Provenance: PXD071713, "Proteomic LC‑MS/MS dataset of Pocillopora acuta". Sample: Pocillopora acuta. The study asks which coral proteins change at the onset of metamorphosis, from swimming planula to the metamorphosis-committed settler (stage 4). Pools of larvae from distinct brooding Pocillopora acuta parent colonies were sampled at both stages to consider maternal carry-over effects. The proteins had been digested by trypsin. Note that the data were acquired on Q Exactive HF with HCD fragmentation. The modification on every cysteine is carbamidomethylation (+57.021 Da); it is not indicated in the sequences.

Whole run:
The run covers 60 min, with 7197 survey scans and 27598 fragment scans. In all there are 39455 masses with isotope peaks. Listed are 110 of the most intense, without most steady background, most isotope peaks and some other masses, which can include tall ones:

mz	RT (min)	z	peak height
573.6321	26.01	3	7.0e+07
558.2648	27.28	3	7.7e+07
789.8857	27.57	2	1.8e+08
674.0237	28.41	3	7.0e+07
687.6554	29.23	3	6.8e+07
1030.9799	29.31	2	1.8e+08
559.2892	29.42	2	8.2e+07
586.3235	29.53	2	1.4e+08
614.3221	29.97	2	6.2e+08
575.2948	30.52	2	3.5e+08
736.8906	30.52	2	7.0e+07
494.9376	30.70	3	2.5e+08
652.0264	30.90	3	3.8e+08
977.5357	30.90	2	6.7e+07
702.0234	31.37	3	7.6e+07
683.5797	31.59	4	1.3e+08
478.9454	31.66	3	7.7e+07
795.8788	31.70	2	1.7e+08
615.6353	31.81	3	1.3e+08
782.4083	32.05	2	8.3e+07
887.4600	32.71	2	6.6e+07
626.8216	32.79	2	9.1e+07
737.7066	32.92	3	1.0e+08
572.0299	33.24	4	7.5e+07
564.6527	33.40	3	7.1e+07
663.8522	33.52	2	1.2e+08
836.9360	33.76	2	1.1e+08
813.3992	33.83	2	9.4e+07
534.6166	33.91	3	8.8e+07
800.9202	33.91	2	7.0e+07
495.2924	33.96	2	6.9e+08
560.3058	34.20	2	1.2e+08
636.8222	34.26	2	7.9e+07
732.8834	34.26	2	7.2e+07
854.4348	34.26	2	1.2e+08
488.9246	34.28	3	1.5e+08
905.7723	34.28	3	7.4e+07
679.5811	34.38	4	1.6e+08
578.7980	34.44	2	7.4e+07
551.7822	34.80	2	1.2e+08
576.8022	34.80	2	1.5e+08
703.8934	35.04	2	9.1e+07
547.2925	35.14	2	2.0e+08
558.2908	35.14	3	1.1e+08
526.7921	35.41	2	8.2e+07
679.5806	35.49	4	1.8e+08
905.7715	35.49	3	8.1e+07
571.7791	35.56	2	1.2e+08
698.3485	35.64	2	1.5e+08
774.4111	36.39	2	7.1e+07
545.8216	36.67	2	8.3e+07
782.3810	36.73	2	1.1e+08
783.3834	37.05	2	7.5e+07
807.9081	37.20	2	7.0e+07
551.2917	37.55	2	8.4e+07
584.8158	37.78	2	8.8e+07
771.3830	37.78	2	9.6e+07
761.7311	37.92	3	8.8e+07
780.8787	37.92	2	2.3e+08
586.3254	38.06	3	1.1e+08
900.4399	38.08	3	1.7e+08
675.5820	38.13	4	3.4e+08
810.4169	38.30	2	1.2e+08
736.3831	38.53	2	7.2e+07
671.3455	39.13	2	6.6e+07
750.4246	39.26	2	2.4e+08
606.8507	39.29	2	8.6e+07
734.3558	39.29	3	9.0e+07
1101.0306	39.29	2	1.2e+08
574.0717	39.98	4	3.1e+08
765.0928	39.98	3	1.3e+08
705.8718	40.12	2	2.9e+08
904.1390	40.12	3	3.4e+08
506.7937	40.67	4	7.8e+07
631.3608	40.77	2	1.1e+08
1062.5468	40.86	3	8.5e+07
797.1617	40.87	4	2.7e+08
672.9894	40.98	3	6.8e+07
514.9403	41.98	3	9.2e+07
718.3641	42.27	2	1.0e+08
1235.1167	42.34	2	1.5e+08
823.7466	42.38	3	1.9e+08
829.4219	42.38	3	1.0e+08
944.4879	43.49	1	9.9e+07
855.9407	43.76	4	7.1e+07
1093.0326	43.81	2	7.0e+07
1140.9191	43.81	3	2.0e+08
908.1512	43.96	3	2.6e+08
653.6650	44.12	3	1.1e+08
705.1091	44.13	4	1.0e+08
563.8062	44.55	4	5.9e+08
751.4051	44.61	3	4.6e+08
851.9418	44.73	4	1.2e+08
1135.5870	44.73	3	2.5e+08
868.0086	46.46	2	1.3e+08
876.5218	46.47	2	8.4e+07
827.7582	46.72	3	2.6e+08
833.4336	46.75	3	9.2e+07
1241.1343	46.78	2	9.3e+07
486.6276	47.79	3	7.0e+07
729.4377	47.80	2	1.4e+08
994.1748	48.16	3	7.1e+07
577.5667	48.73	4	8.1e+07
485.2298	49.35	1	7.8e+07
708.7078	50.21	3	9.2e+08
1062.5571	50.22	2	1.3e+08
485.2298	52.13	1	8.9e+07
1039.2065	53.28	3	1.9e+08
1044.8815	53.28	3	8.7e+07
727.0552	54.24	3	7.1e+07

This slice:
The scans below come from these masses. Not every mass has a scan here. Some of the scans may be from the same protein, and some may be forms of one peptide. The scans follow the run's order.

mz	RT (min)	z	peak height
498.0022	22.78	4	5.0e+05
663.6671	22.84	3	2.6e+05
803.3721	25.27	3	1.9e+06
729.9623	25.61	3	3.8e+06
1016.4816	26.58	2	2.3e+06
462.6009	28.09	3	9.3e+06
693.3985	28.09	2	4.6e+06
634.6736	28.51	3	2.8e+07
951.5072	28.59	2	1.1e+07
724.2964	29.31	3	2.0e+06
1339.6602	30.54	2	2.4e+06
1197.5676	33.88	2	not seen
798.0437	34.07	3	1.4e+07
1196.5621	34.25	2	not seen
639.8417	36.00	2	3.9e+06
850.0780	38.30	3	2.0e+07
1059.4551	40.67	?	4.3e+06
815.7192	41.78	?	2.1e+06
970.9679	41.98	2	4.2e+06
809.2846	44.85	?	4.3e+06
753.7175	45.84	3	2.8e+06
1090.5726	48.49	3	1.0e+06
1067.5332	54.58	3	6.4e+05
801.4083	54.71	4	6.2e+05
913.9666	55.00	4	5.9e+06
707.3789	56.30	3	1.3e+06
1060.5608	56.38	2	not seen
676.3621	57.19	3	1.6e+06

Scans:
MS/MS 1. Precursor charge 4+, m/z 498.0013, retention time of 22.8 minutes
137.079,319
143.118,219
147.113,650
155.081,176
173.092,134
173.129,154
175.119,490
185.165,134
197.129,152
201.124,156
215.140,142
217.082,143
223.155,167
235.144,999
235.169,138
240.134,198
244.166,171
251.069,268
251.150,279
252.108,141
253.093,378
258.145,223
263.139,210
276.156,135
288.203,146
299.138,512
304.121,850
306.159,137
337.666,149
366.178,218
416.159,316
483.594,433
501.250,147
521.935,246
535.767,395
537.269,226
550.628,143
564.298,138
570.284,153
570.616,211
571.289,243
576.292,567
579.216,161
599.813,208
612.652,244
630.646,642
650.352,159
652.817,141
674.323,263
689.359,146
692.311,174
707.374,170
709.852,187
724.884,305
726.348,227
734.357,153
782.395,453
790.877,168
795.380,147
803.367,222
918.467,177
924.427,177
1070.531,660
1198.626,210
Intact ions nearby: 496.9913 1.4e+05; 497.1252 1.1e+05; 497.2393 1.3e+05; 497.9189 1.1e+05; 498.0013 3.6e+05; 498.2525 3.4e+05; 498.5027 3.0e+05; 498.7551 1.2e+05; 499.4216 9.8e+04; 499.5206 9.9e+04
Match: VYYDHIKPGLEHNFEK
Assignment confidence: very high
Source protein: Metalloendopeptidase (pdam_00006785, A0A3M6V441, Pocillopora damicornis)
Fragment assignments: 147.11: y1, 155.08: int. PG, 223.16: int. HI-CO, 235.14: a2, 251.15: int. HI, 252.11: int. HN, 253.09: int. DH, 258.15: y2-H2O, 263.14: b2, 276.16: y2, 306.16: y7+++, 337.67: y5++, 366.18: int. DHI, 416.16: int. YDH, 483.59: y12+++, 521.94: y13+++, 535.77: y9++, 537.27: y4, 576.29: y14+++, 579.22: int. YYDH, 599.81: y10++, 630.65: y15+++, 674.32: y5, 724.88: y12++, 782.40: y13++, 803.37: y6, 1070.53: y9, 1198.63: y10

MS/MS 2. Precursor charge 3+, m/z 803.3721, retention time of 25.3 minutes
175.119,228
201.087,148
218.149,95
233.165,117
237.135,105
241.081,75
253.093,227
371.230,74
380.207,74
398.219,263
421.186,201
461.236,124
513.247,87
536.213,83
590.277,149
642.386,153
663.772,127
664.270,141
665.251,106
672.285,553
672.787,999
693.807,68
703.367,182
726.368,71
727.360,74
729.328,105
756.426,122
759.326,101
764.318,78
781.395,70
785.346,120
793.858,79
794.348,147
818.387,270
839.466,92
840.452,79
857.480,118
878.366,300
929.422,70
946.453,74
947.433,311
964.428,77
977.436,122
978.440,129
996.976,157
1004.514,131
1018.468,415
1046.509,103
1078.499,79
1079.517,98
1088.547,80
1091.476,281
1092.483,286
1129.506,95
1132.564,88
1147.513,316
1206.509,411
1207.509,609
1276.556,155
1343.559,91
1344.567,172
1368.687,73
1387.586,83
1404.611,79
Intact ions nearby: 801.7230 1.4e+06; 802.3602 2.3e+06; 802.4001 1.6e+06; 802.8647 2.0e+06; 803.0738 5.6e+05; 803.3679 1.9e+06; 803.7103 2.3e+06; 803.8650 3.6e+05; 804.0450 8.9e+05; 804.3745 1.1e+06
Match: KLEGTINTM(ox)QEEAEDLENEAK
Assignment confidence: very high
Source protein: Myosin motor domain-containing protein (pdam_00004233, A0A3M6UH47, Pocillopora damicornis)
Fragment assignments: 218.15: y2, 371.23: b3, 461.24: y4, 590.28: y5, 642.39: b6, 693.81: y12-H2O++, 703.37: y6, 756.43: b7, 818.39: y7, 839.47: b8-H2O, 840.45: b8-NH3, 857.48: b8, 929.42: y8-H2O, 947.43: y8, 1004.51: b9, 1018.47: y9, 1129.51: y10-H2O, 1132.56: b10, 1147.51: y10, 1276.56: y11, 1387.59: y12-NH3, 1404.61: y12

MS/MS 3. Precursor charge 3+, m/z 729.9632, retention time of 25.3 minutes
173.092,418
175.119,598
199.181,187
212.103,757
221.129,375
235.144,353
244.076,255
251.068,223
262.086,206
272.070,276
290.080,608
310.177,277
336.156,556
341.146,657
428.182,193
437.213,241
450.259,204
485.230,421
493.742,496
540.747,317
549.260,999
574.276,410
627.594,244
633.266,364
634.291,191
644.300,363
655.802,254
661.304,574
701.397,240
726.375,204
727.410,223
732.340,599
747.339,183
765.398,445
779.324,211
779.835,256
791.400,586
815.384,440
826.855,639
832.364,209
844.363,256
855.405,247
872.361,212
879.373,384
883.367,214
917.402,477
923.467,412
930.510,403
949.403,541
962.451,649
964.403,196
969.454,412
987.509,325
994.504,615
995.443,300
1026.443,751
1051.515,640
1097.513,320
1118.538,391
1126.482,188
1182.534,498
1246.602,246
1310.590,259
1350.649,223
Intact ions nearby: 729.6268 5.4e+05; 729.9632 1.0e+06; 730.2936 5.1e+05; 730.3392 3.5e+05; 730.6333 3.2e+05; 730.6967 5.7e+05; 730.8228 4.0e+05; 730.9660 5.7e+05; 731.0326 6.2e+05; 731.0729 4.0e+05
Match: ECPNESCGAGVFM(ox)ASHFDR selected as M+1
Assignment confidence: very high
Source protein: Ubiquitin-like domain-containing protein (PMEA_00022365, A0AAU9XE89, Pocillopora meandrina)
Fragment assignments: 175.12: y1, 262.09: a2, 272.07: b2-H2O, 290.08: b2, 341.15: int. PNE, 437.21: y3, 574.28: y4, 633.27: y17+++, 655.80: y12++, 661.30: y5, 732.34: y6, 779.32: y14++, 879.37: y7, 917.40: y17-CH4SO++, 949.40: y17++, 962.45: y8-CH4SO, 1026.44: y8, 1118.54: y10-CH4SO, 1182.53: y10, 1246.60: y12-CH4SO, 1310.59: y12

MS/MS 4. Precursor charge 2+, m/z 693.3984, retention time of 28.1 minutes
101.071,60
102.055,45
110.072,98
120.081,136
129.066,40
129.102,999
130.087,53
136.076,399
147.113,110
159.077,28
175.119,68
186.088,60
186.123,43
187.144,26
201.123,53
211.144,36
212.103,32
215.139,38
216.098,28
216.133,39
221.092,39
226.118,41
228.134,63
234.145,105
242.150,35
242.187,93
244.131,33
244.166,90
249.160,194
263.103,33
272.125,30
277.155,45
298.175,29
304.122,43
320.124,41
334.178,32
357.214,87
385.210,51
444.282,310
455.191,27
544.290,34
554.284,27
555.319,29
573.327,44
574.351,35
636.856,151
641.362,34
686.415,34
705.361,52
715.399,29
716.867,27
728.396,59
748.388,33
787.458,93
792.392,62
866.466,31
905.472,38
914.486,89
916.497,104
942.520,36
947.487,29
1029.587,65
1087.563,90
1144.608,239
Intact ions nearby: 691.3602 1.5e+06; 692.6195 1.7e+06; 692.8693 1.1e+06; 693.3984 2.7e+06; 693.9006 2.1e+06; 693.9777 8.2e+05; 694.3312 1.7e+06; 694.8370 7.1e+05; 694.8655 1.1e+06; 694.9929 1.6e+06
Match: IKDLETLEPLSK
Assignment confidence: very high
Source protein: Uncharacterized protein (PMEA_00035379, A0AAU9W6Y0, Pocillopora meandrina)
Fragment assignments: 102.06: E immonium, 129.10: y1-H2O, 130.09: y1-NH3, 147.11: y1, 216.13: y2-H2O, 234.15: y2, 242.19: b2, 298.18: int. PLS, 357.21: b3, 444.28: y4, 555.32: y5-H2O, 573.33: y5, 636.86: y11++, 686.42: y6, 787.46: y7, 916.50: y8, 942.52: b8, 1029.59: y9, 1144.61: y10

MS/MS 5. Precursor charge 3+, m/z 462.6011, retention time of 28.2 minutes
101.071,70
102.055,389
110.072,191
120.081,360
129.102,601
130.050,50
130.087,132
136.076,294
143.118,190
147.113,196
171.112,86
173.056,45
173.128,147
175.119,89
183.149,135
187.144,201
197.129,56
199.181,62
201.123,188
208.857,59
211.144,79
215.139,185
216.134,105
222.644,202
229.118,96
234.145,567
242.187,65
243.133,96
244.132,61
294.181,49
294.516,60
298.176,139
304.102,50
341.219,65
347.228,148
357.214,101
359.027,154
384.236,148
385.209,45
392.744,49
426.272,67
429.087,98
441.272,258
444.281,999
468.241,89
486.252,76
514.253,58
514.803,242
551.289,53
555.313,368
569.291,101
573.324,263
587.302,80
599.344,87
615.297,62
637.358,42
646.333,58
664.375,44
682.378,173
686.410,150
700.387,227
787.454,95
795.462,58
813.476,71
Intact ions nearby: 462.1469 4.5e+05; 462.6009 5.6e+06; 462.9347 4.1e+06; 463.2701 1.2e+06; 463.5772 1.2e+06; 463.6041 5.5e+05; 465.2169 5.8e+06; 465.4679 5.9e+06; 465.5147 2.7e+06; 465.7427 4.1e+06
Same neutral mass as scan 4, at another charge and at about the same time. Recurring here: that scan's b2, b3, y1, y2, y4, y5, y6 and y7.
Match: IKDLETLEPLSK
Assignment confidence: very high
Source protein: Uncharacterized protein (PMEA_00035379, A0AAU9W6Y0, Pocillopora meandrina)
Fragment assignments: 102.06: E immonium, 129.10: y1-H2O, 130.09: y1-NH3, 147.11: y1, 173.13: int. LS-CO, 183.15: int. PL-CO, 187.14: int. TL-CO, 197.13: int. TL-H2O, 201.12: int. LS, 211.14: int. PL, 215.14: int. TL, 216.13: y2-H2O, 222.64: y4++, 229.12: int. DL, 234.15: y2, 242.19: b2, 243.13: int. LE, 244.13: int. KD, 298.18: int. PLS, 347.23: y3, 357.21: b3, 426.27: y4-H2O, 444.28: y4, 486.25: int. KDLE, 555.31: y5-H2O, 573.32: y5, 599.34: b5, 682.38: b6-H2O, 686.41: y6, 700.39: b6, 787.45: y7, 795.46: b7-H2O, 813.48: b7

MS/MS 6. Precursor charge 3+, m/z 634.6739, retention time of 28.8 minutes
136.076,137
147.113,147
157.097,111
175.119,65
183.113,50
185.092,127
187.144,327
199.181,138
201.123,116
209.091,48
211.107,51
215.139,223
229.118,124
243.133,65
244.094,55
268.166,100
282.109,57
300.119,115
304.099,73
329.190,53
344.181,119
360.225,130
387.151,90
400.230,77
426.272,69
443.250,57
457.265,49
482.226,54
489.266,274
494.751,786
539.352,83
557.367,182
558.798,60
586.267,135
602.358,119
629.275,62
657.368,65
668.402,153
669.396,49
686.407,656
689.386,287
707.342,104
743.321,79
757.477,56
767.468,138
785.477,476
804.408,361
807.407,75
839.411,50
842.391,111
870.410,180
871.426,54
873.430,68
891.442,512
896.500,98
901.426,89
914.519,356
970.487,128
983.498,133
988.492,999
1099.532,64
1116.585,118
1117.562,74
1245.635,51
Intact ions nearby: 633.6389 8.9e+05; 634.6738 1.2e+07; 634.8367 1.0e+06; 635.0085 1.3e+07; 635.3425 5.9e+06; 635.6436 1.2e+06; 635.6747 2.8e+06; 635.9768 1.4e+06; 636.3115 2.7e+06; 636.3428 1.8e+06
Match: KTITLEVEPSDSIENVK
Assignment confidence: very high
Source protein: Ubiquitin-like domain-containing protein (PMEA_00022365, A0AAU9XE89, Pocillopora meandrina)
Fragment assignments: 147.11: y1, 157.10: int. PS-CO, 183.11: int. SI-H2O, 185.09: int. PS, 187.14: int. TI-CO, 201.12: int. SI, 211.11: int. EV-H2O, 215.14: int. TI, 229.12: int. EV, 243.13: int. LE, 244.09: int. EN, 282.11: int. PSD-H2O, 300.12: int. PSD, 344.18: int. TLE, 360.23: y3, 387.15: int. PSDS, 426.27: b4-H2O, 443.25: int. TLEV, 457.27: int. ITLE, 489.27: y4, 494.75: y9++, 539.35: b5-H2O, 557.37: b5, 629.28: int. PSDSIE, 668.40: b6-H2O, 686.41: b6, 689.39: y6, 757.48: a7, 767.47: b7-H2O, 785.48: b7, 804.41: y7, 873.43: y8-H2O, 891.44: y8, 896.50: b8-H2O, 914.52: b8, 970.49: y9-H2O, 988.49: y9, 1099.53: y10-H2O

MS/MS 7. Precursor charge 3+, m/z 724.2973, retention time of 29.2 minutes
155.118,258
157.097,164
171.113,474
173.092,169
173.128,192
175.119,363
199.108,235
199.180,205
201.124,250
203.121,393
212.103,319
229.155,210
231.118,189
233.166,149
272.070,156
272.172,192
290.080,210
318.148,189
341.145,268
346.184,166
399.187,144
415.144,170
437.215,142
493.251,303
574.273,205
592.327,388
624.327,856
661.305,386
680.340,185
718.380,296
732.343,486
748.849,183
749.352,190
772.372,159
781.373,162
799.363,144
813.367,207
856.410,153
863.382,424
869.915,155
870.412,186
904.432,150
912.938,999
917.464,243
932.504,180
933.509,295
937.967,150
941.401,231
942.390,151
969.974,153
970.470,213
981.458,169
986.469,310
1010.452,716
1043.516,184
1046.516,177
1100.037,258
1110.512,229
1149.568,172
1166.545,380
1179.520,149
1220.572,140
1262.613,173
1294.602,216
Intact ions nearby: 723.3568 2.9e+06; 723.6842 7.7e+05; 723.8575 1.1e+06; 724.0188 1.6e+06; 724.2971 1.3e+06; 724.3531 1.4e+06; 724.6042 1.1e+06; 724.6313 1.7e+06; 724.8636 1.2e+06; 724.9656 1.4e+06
Match: ECPNESCGAGVFMASHFDR
Assignment confidence: very high
Source protein: Ubiquitin-like domain-containing protein (PMEA_00022365, A0AAU9XE89, Pocillopora meandrina)
Fragment assignments: 175.12: y1, 272.07: b2-H2O, 290.08: b2, 341.15: int. PNE, 437.22: y3, 574.27: y4, 661.31: y5, 732.34: y6, 863.38: y7, 941.40: y17++, 1010.45: y8, 1166.55: y10, 1294.60: y12

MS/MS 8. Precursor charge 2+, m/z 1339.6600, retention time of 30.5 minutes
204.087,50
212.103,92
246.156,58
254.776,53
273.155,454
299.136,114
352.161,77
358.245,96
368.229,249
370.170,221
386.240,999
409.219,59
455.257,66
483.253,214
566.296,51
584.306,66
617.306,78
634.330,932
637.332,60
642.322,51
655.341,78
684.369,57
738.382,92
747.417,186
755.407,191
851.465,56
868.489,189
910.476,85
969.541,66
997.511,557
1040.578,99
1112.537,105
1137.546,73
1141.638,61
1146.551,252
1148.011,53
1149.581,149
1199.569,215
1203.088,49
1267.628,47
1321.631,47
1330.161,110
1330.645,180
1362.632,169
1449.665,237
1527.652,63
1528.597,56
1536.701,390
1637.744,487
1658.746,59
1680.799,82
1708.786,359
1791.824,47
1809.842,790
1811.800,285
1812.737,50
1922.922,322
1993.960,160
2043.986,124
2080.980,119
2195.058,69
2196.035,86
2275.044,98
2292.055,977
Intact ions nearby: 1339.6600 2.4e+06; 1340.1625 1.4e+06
Match: unassigned
Several fragments fit a peptide of similar m/z: SGKIPNSAITATSSYSDSYLPQYAR/2 at m/z 1339.16, with 246.16: y2, 273.16: b3, 386.24: b4, 409.22: y3, 634.33: y5, 684.37: b7, 747.42: y6, 755.41: b8, 868.49: b9, 910.48: y7, 969.54: b10, 997.51: y8, 1040.58: b11, 1112.54: y9, 1199.57: y10, 1362.63: y11, 1449.67: y12, 1536.70: y13, 1637.74: y14, 1680.80: b17, 1708.79: y15, 1922.92: y17, 1993.96: y18, 2043.99: b20, 2080.98: y19

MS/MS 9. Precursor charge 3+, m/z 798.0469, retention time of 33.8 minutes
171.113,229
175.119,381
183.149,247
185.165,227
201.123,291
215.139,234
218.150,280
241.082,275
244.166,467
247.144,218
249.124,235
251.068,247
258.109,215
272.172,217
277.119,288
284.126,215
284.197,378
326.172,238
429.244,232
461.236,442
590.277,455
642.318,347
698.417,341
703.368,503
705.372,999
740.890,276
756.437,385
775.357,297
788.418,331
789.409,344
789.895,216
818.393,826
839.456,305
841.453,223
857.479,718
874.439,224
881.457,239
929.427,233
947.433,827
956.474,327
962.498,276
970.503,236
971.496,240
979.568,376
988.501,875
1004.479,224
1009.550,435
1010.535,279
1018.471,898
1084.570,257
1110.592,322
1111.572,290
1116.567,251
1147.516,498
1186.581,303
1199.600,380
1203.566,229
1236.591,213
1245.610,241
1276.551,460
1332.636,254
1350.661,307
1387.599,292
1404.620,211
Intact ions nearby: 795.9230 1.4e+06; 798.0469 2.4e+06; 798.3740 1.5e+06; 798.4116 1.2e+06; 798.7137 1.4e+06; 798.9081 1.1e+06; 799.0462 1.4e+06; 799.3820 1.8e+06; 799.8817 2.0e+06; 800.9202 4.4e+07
Against scan 2, this peptide measures about 15.98 Da lighter. The peaks in common include scan 2's y5, y6, y7, y8, y9, y10, y11 and y12. Shifted by that mass: scan 2's b10 to 1116.57.
Match: KLEGTINTMQEEAEDLENEAK
Assignment confidence: very high
Source protein: Myosin motor domain-containing protein (pdam_00004233, A0A3M6UH47, Pocillopora damicornis)
Fragment assignments: 201.12: y2-NH3, 215.14: int. TI, 218.15: y2, 258.11: int. QE, 429.24: b8++, 461.24: y4, 590.28: y5, 703.37: y6, 756.44: b7, 818.39: y7, 839.46: b8-H2O, 857.48: b8, 929.43: y8-H2O, 947.43: y8, 970.50: b9-H2O, 971.50: b9-NH3, 988.50: b9, 1018.47: y9, 1116.57: b10, 1147.52: y10, 1245.61: b11, 1276.55: y11, 1387.60: y12-NH3, 1404.62: y12

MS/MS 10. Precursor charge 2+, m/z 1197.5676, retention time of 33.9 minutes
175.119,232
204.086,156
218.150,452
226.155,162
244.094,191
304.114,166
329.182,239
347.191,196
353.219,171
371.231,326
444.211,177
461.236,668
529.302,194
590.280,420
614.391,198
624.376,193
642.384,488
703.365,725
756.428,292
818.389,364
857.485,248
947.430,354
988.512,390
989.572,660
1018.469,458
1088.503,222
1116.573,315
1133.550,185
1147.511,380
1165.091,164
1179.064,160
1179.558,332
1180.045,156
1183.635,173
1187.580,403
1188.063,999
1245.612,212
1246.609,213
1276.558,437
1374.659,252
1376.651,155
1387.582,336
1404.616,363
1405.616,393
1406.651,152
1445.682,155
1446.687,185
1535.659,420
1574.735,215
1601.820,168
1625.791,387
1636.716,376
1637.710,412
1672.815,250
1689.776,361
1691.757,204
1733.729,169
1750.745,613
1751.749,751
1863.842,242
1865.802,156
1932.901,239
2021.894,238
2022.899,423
Match: KLEGTINTMQEEAEDLENEAK selected as M+2
Assignment confidence: very high
Source protein: Myosin motor domain-containing protein (pdam_00004233, A0A3M6UH47, Pocillopora damicornis)
Fragment assignments: 218.15: y2, 244.09: int. EN, 329.18: y3-H2O, 347.19: y3, 353.22: b3-H2O, 371.23: b3, 444.21: y4-NH3, 461.24: y4, 529.30: b5, 590.28: y5, 614.39: a6, 624.38: b6-H2O, 642.38: b6, 703.37: y6, 756.43: b7, 818.39: y7, 857.49: b8, 947.43: y8, 988.51: b9, 1018.47: y9, 1116.57: b10, 1147.51: y10, 1188.06: precursor-NH3++, 1245.61: b11, 1246.61: b11 isotope, 1276.56: y11, 1374.66: b12, 1387.58: y12-NH3, 1404.62: y12, 1405.62: y12 isotope, 1445.68: b13, 1446.69: b13 isotope, 1535.66: y13, 1574.74: b14, 1636.72: y14, 1637.71: y14 isotope, 1689.78: b15, 1733.73: y15-NH3, 1750.75: y15, 1751.75: y15 isotope, 1863.84: y16, 2021.89: y18, 2022.90: y18 isotope

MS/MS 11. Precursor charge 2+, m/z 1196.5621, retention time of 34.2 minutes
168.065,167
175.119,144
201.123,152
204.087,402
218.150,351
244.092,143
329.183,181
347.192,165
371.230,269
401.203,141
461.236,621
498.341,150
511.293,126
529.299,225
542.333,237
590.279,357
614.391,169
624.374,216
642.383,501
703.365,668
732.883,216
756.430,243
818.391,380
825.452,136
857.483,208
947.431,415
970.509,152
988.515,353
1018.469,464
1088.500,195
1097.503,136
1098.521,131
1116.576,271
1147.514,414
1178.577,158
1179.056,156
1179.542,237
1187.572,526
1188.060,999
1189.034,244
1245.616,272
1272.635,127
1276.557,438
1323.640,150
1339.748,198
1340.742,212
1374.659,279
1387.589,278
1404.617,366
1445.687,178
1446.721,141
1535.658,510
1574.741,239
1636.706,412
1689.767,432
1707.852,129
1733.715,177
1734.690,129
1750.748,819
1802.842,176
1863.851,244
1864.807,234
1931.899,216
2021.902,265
Same neutral mass as scan 9, in a different charge state and at about the same time. Recurring here: that scan's y5, y6, y7, y8, y9, y10, y11 and y12.
Match: KLEGTINTMQEEAEDLENEAK
Assignment confidence: very high
Source protein: Myosin motor domain-containing protein (pdam_00004233, A0A3M6UH47, Pocillopora damicornis)
Fragment assignments: 201.12: y2-NH3, 218.15: y2, 244.09: int. EN, 329.18: y3-H2O, 347.19: y3, 371.23: b3, 401.20: int. LEGT, 461.24: y4, 511.29: b5-H2O, 529.30: b5, 590.28: y5, 614.39: a6, 624.37: b6-H2O, 642.38: b6, 703.37: y6, 756.43: b7, 818.39: y7, 857.48: b8, 947.43: y8, 970.51: b9-H2O, 988.52: b9, 1018.47: y9, 1116.58: b10, 1147.51: y10, 1188.06: precursor-NH3++, 1245.62: b11, 1276.56: y11, 1374.66: b12, 1387.59: y12-NH3, 1404.62: y12, 1445.69: b13, 1535.66: y13, 1574.74: b14, 1636.71: y14, 1689.77: b15, 1733.72: y15-NH3, 1750.75: y15, 1802.84: b16, 1931.90: b17, 2021.90: y18

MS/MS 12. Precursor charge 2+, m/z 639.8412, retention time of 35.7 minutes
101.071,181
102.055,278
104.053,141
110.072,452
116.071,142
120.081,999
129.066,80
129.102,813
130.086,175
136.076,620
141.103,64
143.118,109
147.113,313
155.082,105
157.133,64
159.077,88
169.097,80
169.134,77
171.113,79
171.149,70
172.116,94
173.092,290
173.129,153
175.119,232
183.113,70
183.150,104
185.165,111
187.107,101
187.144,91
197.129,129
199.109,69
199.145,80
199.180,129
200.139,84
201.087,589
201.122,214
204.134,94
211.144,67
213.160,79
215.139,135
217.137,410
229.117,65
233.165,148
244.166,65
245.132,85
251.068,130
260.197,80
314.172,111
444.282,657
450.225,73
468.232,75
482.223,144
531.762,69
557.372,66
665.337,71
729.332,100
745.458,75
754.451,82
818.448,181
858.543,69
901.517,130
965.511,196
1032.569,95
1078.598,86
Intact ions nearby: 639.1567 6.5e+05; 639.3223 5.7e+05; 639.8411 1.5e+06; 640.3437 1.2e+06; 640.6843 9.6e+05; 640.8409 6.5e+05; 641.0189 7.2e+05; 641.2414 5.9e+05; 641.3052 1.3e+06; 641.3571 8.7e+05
Match: AEIFNM(ox)IPSLK
Assignment confidence: very high
Source protein: Uncharacterized protein (PMEA_00035379, A0AAU9W6Y0, Pocillopora meandrina)
Fragment assignments: 102.06: E immonium, 104.05: M immonium, 120.08: F immonium, 129.10: y1-H2O, 130.09: y1-NH3, 147.11: y1, 173.09: a2, 201.09: b2, 260.20: y2, 314.17: b3, 444.28: y4, 557.37: y5, 754.45: y7-CH4SO, 818.45: y7, 901.52: y8-CH4SO, 965.51: y8, 1078.60: y9

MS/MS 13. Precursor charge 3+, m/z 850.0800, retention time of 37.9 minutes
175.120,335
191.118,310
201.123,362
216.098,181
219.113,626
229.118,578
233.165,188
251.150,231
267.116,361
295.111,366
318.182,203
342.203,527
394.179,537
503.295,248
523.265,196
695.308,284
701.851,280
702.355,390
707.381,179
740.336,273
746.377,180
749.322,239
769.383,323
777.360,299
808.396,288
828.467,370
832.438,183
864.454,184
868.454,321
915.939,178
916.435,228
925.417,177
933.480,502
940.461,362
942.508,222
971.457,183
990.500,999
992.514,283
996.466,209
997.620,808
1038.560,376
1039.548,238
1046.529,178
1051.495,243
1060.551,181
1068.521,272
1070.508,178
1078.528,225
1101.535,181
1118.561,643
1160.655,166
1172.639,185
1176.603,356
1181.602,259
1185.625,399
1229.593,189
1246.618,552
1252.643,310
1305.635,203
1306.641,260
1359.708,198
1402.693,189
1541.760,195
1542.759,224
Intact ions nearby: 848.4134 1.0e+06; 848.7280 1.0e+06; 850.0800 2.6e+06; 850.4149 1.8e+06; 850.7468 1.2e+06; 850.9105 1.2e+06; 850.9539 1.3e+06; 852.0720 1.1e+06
Match: M(ox)FVLDEADVM(ox)IALQGHQDQSIR
Assignment confidence: high
Source protein: RNA helicase (PMEA_00028234, A0AAU9XS30, Pocillopora meandrina)
Fragment assignments: 175.12: y1, 267.12: a2, 295.11: b2, 394.18: b3, 503.30: y4, 746.38: y6, 940.46: y8, 1051.50: y9-NH3, 1068.52: y9, 1118.56: y20-H2O++, 1181.60: y10, 1252.64: y11
Likely interfering peptide: DILLQQGPEGFASAVR/2 at m/z 850.95, with 229.12: b2, 342.20: b3, 707.38: y7, 933.48: y9, 990.50: y10, 1246.62: y12, 1359.71: y13

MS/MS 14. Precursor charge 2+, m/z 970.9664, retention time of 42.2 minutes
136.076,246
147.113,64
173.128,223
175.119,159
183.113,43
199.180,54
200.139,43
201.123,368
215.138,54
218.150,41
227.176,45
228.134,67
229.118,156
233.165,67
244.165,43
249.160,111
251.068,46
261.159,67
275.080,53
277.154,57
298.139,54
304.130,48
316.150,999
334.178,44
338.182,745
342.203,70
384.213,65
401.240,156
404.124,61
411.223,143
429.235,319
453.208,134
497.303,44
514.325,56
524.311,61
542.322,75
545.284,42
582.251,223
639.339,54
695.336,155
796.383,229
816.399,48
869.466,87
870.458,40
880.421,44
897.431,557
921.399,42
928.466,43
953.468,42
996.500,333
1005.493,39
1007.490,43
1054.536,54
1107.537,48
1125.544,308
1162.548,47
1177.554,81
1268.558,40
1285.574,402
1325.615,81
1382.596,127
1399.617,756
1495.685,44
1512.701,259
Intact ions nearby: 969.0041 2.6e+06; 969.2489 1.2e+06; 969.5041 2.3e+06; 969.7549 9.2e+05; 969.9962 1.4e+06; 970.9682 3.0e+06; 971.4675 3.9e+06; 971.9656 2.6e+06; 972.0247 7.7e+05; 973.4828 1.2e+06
Match: SLDLLNCEVTTIEDYR
Assignment confidence: very high
Source protein: Uncharacterized protein (PMEA_00035379, A0AAU9W6Y0, Pocillopora meandrina)
Fragment assignments: 136.08: Y immonium, 173.13: a2, 175.12: y1, 183.11: b2-H2O, 199.18: int. LL-CO, 200.14: int. LN-CO, 201.12: b2, 215.14: int. TI, 227.18: int. LL, 228.13: int. LN, 229.12: int. LD, 275.08: int. NC, 298.14: b3-H2O, 316.15: b3, 338.18: y2, 342.20: int. LDL, 401.24: a4, 404.12: int. NCE, 411.22: b4-H2O, 429.24: b4, 453.21: y3, 514.33: a5, 524.31: b5-H2O, 542.32: b5, 582.25: y4, 639.34: b6-NH3, 695.34: y5, 796.38: y6, 816.40: b7, 897.43: y7, 996.50: y8, 1107.54: y9-H2O, 1125.54: y9, 1268.56: y10-NH3, 1285.57: y10, 1382.60: y11-NH3, 1399.62: y11, 1495.69: y12-NH3, 1512.70: y12

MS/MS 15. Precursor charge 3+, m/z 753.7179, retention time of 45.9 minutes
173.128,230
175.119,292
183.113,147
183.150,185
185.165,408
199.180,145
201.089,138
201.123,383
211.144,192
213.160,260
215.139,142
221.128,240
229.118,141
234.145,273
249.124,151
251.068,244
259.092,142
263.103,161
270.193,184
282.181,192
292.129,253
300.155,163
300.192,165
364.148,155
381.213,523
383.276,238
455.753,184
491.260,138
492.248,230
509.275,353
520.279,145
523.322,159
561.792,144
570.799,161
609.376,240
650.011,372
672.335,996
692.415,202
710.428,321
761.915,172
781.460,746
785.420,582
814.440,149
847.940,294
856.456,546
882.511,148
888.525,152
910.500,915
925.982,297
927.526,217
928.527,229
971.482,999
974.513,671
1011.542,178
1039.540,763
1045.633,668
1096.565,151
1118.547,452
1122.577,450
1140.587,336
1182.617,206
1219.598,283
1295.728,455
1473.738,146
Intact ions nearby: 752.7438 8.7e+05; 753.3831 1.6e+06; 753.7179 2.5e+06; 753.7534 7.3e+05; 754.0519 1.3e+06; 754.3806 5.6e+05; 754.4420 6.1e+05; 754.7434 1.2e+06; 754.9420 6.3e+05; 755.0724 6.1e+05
Match: LRLKM(ox)GNCEETQTLHIGNK selected as M+1
Assignment confidence: very low
Source protein: Laminin G domain-containing protein (pdam_00010217, A0A3M6TB67, Pocillopora damicornis), if the peptide is right
Fragment assignments: 270.19: b2, 383.28: b3, 455.75: y8++, 561.79: y10-H2O++, 570.80: y10++, 910.50: y8, 971.48: b8-H2O, 1011.54: y9, 1118.55: b9, 1122.58: y10-H2O, 1140.59: y10

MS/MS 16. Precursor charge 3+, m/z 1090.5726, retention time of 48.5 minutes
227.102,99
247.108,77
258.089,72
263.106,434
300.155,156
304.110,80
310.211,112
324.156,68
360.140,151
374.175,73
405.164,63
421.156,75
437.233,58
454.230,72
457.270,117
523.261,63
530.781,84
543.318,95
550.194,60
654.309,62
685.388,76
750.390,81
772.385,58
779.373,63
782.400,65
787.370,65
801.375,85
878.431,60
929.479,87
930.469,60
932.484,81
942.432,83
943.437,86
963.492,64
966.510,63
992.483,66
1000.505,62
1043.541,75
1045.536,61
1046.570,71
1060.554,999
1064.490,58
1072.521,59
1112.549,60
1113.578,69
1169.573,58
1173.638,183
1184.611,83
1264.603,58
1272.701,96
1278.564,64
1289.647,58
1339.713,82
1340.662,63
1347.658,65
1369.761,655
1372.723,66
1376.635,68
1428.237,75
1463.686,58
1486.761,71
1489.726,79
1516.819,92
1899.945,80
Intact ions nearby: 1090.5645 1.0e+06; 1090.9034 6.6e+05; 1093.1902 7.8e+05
Match: EAVNPEFLAKPQLDAEFPVLPNVNLSFNR selected as M+1
Assignment confidence: high
Source protein: Uncharacterized protein (pdam_00002826, A0A3M6U8R9, Pocillopora damicornis)
Fragment assignments: 227.10: int. PE, 300.16: b3, 310.21: int. PVL, 454.23: int. PQLD, 523.26: y4, 530.78: y9++, 654.31: int. PQLDAE, 685.39: y12++, 750.39: y6, 787.37: b7, 963.49: y8, 1060.55: y9, 1173.64: y10, 1272.70: y11, 1369.76: y12, 1516.82: y13, 1899.95: b17

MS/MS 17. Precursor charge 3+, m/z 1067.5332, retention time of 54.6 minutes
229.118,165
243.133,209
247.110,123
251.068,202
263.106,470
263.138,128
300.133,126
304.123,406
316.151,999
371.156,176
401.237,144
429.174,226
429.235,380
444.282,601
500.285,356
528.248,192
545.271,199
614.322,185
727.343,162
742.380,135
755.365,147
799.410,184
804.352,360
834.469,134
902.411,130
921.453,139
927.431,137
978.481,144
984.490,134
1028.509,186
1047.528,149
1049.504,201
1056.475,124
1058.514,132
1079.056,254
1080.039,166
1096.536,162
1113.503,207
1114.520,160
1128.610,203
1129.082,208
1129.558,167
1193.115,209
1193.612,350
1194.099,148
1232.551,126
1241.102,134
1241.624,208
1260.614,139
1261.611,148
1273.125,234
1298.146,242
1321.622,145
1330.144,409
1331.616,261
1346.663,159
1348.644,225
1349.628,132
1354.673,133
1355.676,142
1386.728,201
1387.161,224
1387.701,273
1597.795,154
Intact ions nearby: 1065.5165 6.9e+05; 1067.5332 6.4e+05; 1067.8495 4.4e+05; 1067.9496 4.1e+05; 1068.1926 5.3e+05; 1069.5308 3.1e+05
Match: SLDLLNCEVTTIEDYRAEIFNM(ox)IPSLK
Assignment confidence: high
Source protein: Uncharacterized protein (PMEA_00035379, A0AAU9W6Y0, Pocillopora meandrina)
Fragment assignments: 316.15: b3, 401.24: a4, 429.24: b4, 444.28: y4, 799.41: y13++, 921.45: y15++, 927.43: b8-H2O, 1028.51: y17++, 1079.06: y18++, 1193.12: y20++, 1193.61: y20++ isotope, 1273.13: y21++, 1298.15: y22-CH4SO++, 1321.62: y22-NH3++, 1330.14: y22++

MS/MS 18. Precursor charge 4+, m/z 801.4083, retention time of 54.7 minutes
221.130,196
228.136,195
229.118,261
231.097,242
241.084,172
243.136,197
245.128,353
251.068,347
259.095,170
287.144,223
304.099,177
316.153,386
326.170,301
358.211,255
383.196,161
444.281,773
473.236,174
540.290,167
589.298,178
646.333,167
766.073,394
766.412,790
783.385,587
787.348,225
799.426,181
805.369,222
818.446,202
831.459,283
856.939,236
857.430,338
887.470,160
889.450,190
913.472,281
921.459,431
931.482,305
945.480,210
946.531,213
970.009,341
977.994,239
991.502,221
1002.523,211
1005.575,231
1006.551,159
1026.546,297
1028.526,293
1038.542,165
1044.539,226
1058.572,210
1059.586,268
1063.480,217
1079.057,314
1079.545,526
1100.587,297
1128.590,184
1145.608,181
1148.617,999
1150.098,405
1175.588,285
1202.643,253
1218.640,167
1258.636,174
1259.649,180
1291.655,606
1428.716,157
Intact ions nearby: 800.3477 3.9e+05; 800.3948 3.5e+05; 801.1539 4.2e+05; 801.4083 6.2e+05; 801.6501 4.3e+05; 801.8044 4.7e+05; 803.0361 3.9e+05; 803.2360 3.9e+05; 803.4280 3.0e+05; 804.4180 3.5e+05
Match: SLDLLNCEVTTIEDYRAEIFNM(ox)IPSLK selected as M+2
Assignment confidence: high
Source protein: Uncharacterized protein (PMEA_00035379, A0AAU9W6Y0, Pocillopora meandrina)
Fragment assignments: 316.15: b3, 444.28: y4, 799.43: y13++, 818.45: y7, 856.94: y14++, 921.46: y15++, 977.99: y16++, 1028.53: y17++, 1038.54: y26+++, 1079.06: y18++, 1128.59: y19++

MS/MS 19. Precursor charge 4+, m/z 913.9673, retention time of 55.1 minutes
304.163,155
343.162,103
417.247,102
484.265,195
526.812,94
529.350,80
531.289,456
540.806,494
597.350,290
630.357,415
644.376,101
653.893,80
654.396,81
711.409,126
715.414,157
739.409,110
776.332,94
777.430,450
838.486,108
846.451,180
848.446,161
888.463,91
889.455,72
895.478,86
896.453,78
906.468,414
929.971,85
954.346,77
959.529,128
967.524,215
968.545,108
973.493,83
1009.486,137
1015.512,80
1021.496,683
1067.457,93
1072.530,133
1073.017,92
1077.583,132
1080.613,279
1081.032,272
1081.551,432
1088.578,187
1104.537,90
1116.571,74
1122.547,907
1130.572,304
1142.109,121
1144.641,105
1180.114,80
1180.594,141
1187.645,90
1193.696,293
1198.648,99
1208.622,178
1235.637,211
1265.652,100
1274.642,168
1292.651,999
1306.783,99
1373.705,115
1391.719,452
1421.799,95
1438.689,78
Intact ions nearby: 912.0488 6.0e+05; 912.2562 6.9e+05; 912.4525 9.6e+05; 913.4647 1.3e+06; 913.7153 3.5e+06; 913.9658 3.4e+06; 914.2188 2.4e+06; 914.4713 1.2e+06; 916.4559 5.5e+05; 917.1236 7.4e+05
Match: RKPDEIVELILDNCYSTNVVGLTDEFVNLER selected as M+2
Assignment confidence: very high
Source protein: Uncharacterized protein (PMEA_00035379, A0AAU9W6Y0, Pocillopora meandrina)
Fragment assignments: 304.16: y2, 343.16: int. LDN, 417.25: y3, 484.27: b8++, 531.29: y4, 540.81: b9++, 597.35: b10++, 630.36: y5, 653.89: b11++, 654.40: b11++ isotope, 711.41: b12++, 739.41: b6, 777.43: y6, 838.49: b7, 848.45: b14++, 888.46: y7-H2O, 889.46: y7-NH3, 906.47: y7, 929.97: b15++, 967.52: b8, 973.49: b16++, 1015.51: b17-NH3++, 1021.50: y8, 1072.53: b18-NH3++, 1080.61: b9, 1081.03: b18++, 1104.54: y9-H2O, 1116.57: b29+++, 1122.55: y9, 1130.57: b19++, 1180.11: b20++, 1193.70: b10, 1208.62: b21++, 1235.64: y10, 1274.64: y11-H2O, 1292.65: y11, 1306.78: b11, 1373.71: y12-H2O, 1391.72: y12, 1421.80: b12

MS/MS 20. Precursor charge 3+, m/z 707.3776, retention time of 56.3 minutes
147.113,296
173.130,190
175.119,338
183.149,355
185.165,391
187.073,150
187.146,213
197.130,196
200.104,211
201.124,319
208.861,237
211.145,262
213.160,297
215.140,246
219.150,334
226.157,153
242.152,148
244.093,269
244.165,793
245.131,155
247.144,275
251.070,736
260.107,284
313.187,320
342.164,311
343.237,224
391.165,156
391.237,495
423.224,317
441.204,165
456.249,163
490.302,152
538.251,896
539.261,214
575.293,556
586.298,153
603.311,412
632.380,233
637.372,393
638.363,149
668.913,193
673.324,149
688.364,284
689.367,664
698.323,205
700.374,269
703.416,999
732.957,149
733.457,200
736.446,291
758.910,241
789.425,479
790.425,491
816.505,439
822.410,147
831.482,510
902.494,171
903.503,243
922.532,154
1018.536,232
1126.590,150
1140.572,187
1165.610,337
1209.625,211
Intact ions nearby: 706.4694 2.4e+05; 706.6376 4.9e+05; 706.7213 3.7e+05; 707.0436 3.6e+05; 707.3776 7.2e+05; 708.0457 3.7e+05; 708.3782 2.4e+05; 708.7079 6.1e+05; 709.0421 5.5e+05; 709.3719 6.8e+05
Match: LVDQFPPIDDYIAQIFPK selected as M+1
Assignment confidence: very high
Source protein: Telomeric repeat-binding factor 2-interacting protein 1 (pdam_00001654, A0A3M6UPL8, Pocillopora damicornis)
Fragment assignments: 147.11: y1, 185.17: a2, 213.16: b2, 226.16: y2-H2O, 244.17: y2, 313.19: int. IAQ, 391.17: int. DQF, 391.24: y3, 423.22: int. PPID, 441.20: int. PIDD, 456.25: b4, 538.25: int. PPIDD, 586.30: b5-NH3, 603.31: b5, 632.38: y5, 700.37: b6, 703.42: y6, 758.91: y13++, 816.51: y7, 1140.57: b10, 1209.63: y10

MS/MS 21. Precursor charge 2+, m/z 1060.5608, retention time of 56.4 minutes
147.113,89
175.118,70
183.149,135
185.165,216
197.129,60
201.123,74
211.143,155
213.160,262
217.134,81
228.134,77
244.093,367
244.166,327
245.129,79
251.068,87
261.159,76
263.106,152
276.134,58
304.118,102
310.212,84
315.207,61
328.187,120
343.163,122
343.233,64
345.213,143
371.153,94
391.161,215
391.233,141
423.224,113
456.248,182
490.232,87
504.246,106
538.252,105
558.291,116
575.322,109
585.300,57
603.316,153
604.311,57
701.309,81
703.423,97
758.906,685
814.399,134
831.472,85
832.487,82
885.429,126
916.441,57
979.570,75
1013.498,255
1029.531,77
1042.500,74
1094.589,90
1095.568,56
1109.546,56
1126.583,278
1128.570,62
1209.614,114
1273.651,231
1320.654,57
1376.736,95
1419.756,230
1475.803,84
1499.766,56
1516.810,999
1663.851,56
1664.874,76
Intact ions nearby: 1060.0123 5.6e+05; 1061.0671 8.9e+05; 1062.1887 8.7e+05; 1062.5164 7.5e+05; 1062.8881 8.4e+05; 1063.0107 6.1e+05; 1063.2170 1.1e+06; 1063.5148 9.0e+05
Match: LVDQFPPIDDYIAQIFPK selected as M+1
Assignment confidence: very high
Source protein: Telomeric repeat-binding factor 2-interacting protein 1 (pdam_00001654, A0A3M6UPL8, Pocillopora damicornis)
Fragment assignments: 147.11: y1, 183.15: int. PI-CO, 185.17: a2, 211.14: int. PI, 213.16: b2, 217.13: int. FP-CO, 244.09: int. DQ, 244.17: y2, 245.13: int. FP, 261.16: int. IF, 276.13: int. QF, 328.19: b3, 343.16: int. VDQ, 391.16: int. DQF, 391.23: y3, 423.22: int. PPID, 456.25: b4, 490.23: int. VDQF, 538.25: int. PPIDD, 575.32: a5, 585.30: b5-H2O, 603.32: b5, 703.42: y6, 758.91: y13++, 979.57: y8, 1094.59: y9, 1209.61: y10, 1419.76: y12, 1499.77: y13-NH3, 1516.81: y13, 1663.85: y14

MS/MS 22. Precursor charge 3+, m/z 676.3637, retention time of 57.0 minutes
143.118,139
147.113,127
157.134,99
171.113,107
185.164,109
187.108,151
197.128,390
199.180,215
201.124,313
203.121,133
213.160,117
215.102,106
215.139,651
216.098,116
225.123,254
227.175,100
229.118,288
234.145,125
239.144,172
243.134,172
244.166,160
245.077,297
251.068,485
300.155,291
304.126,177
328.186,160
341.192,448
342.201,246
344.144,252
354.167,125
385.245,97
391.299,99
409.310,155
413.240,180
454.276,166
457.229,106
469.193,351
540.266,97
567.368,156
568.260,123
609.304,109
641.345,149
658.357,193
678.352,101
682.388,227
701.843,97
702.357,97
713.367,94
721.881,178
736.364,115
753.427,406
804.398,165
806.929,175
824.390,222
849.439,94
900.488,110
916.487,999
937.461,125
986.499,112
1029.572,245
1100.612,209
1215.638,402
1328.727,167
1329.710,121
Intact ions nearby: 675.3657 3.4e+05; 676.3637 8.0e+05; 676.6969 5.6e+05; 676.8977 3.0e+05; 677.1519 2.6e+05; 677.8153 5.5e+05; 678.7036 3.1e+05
Match: ELEDVIIDAIYADIIHGK
Assignment confidence: very high
Source protein: PCI domain-containing protein (pdam_00003055, A0A3M6T9P9, Pocillopora damicornis)
Fragment assignments: 147.11: y1, 185.16: int. VI-CO, 187.11: y2-NH3, 199.18: int. II-CO, 201.12: int. ID-CO, 213.16: int. VI, 215.10: int. DV, 215.14: a2, 225.12: b2-H2O, 227.18: int. II, 229.12: int. ID, 243.13: b2, 245.08: int. ED, 300.16: int. IDA, 328.19: int. DVI, 341.19: y3, 342.20: int. IID, 344.14: int. EDV, 354.17: b3-H2O, 413.24: int. IIDA, 454.28: y4, 457.23: int. LEDV, 469.19: b4-H2O, 567.37: y5, 568.26: b5-H2O, 682.39: y6, 753.43: y7, 916.49: y8, 1029.57: y9, 1100.61: y10, 1215.64: y11, 1328.73: y12

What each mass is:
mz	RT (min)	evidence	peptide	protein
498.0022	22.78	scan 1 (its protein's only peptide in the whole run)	VYYDHIKPGLEHNFEK	Metalloendopeptidase (A0A3M6V441) (rests on one peptide)
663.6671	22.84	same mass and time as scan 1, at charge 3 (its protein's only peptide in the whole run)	VYYDHIKPGLEHNFEK	Metalloendopeptidase (A0A3M6V441) (rests on one peptide)
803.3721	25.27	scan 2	KLEGTINTM(ox)QEEAEDLENEAK	Myosin motor domain-containing protein (A0A3M6UH47)
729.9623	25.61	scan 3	ECPNESCGAGVFM(ox)ASHFDR selected as M+1	Ubiquitin-like domain-containing protein (A0AAU9XE89)
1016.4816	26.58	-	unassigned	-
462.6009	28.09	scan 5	IKDLETLEPLSK	Uncharacterized protein (A0AAU9W6Y0)
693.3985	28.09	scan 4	IKDLETLEPLSK	Uncharacterized protein (A0AAU9W6Y0)
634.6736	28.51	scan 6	KTITLEVEPSDSIENVK	Ubiquitin-like domain-containing protein (A0AAU9XE89)
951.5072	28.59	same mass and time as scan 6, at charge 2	KTITLEVEPSDSIENVK	Ubiquitin-like domain-containing protein (A0AAU9XE89)
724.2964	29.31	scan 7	ECPNESCGAGVFMASHFDR	Ubiquitin-like domain-containing protein (A0AAU9XE89)
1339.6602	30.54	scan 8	unassigned	-
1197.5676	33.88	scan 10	KLEGTINTMQEEAEDLENEAK selected as M+2	Myosin motor domain-containing protein (A0A3M6UH47)
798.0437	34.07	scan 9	KLEGTINTMQEEAEDLENEAK	Myosin motor domain-containing protein (A0A3M6UH47)
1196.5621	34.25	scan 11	KLEGTINTMQEEAEDLENEAK	Myosin motor domain-containing protein (A0A3M6UH47)
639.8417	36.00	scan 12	AEIFNM(ox)IPSLK	Uncharacterized protein (A0AAU9W6Y0)
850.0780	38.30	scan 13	M(ox)FVLDEADVM(ox)IALQGHQDQSIR	RNA helicase (A0AAU9XS30)
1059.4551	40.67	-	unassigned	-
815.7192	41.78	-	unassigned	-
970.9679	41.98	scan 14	SLDLLNCEVTTIEDYR	Uncharacterized protein (A0AAU9W6Y0)
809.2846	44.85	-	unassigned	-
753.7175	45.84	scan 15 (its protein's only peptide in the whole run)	LRLKM(ox)GNCEETQTLHIGNK selected as M+1 (only a guess)	Laminin G domain-containing protein (A0A3M6TB67), if the peptide is right (rests on one peptide)
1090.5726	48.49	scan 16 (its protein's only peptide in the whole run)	EAVNPEFLAKPQLDAEFPVLPNVNLSFNR selected as M+1	Uncharacterized protein (A0A3M6U8R9) (rests on one peptide)
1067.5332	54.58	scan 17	SLDLLNCEVTTIEDYRAEIFNM(ox)IPSLK	Uncharacterized protein (A0AAU9W6Y0)
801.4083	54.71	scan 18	SLDLLNCEVTTIEDYRAEIFNM(ox)IPSLK selected as M+2	Uncharacterized protein (A0AAU9W6Y0)
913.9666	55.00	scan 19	RKPDEIVELILDNCYSTNVVGLTDEFVNLER selected as M+2	Uncharacterized protein (A0AAU9W6Y0)
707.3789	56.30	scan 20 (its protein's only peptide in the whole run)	LVDQFPPIDDYIAQIFPK selected as M+1	Telomeric repeat-binding factor 2-interacting protein 1 (A0A3M6UPL8) (rests on one peptide)
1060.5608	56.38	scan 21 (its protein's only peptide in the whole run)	LVDQFPPIDDYIAQIFPK selected as M+1	Telomeric repeat-binding factor 2-interacting protein 1 (A0A3M6UPL8) (rests on one peptide)
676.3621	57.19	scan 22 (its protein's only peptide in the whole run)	ELEDVIIDAIYADIIHGK	PCI domain-containing protein (A0A3M6T9P9) (rests on one peptide)

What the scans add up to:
- Scans 3, 6 and 7: 2 peptides of Ubiquitin-like domain-containing protein (PMEA_00022365, A0AAU9XE89, Pocillopora meandrina). These scans cover residues 11-27 and 166-184 of its 203 residues.
- Scans 4, 5, 12, 14, 17, 18 and 19: 5 peptides of Uncharacterized protein (PMEA_00035379, A0AAU9W6Y0, Pocillopora meandrina). These scans cover residues 47-77, 130-141 and 147-173 of its 325 residues.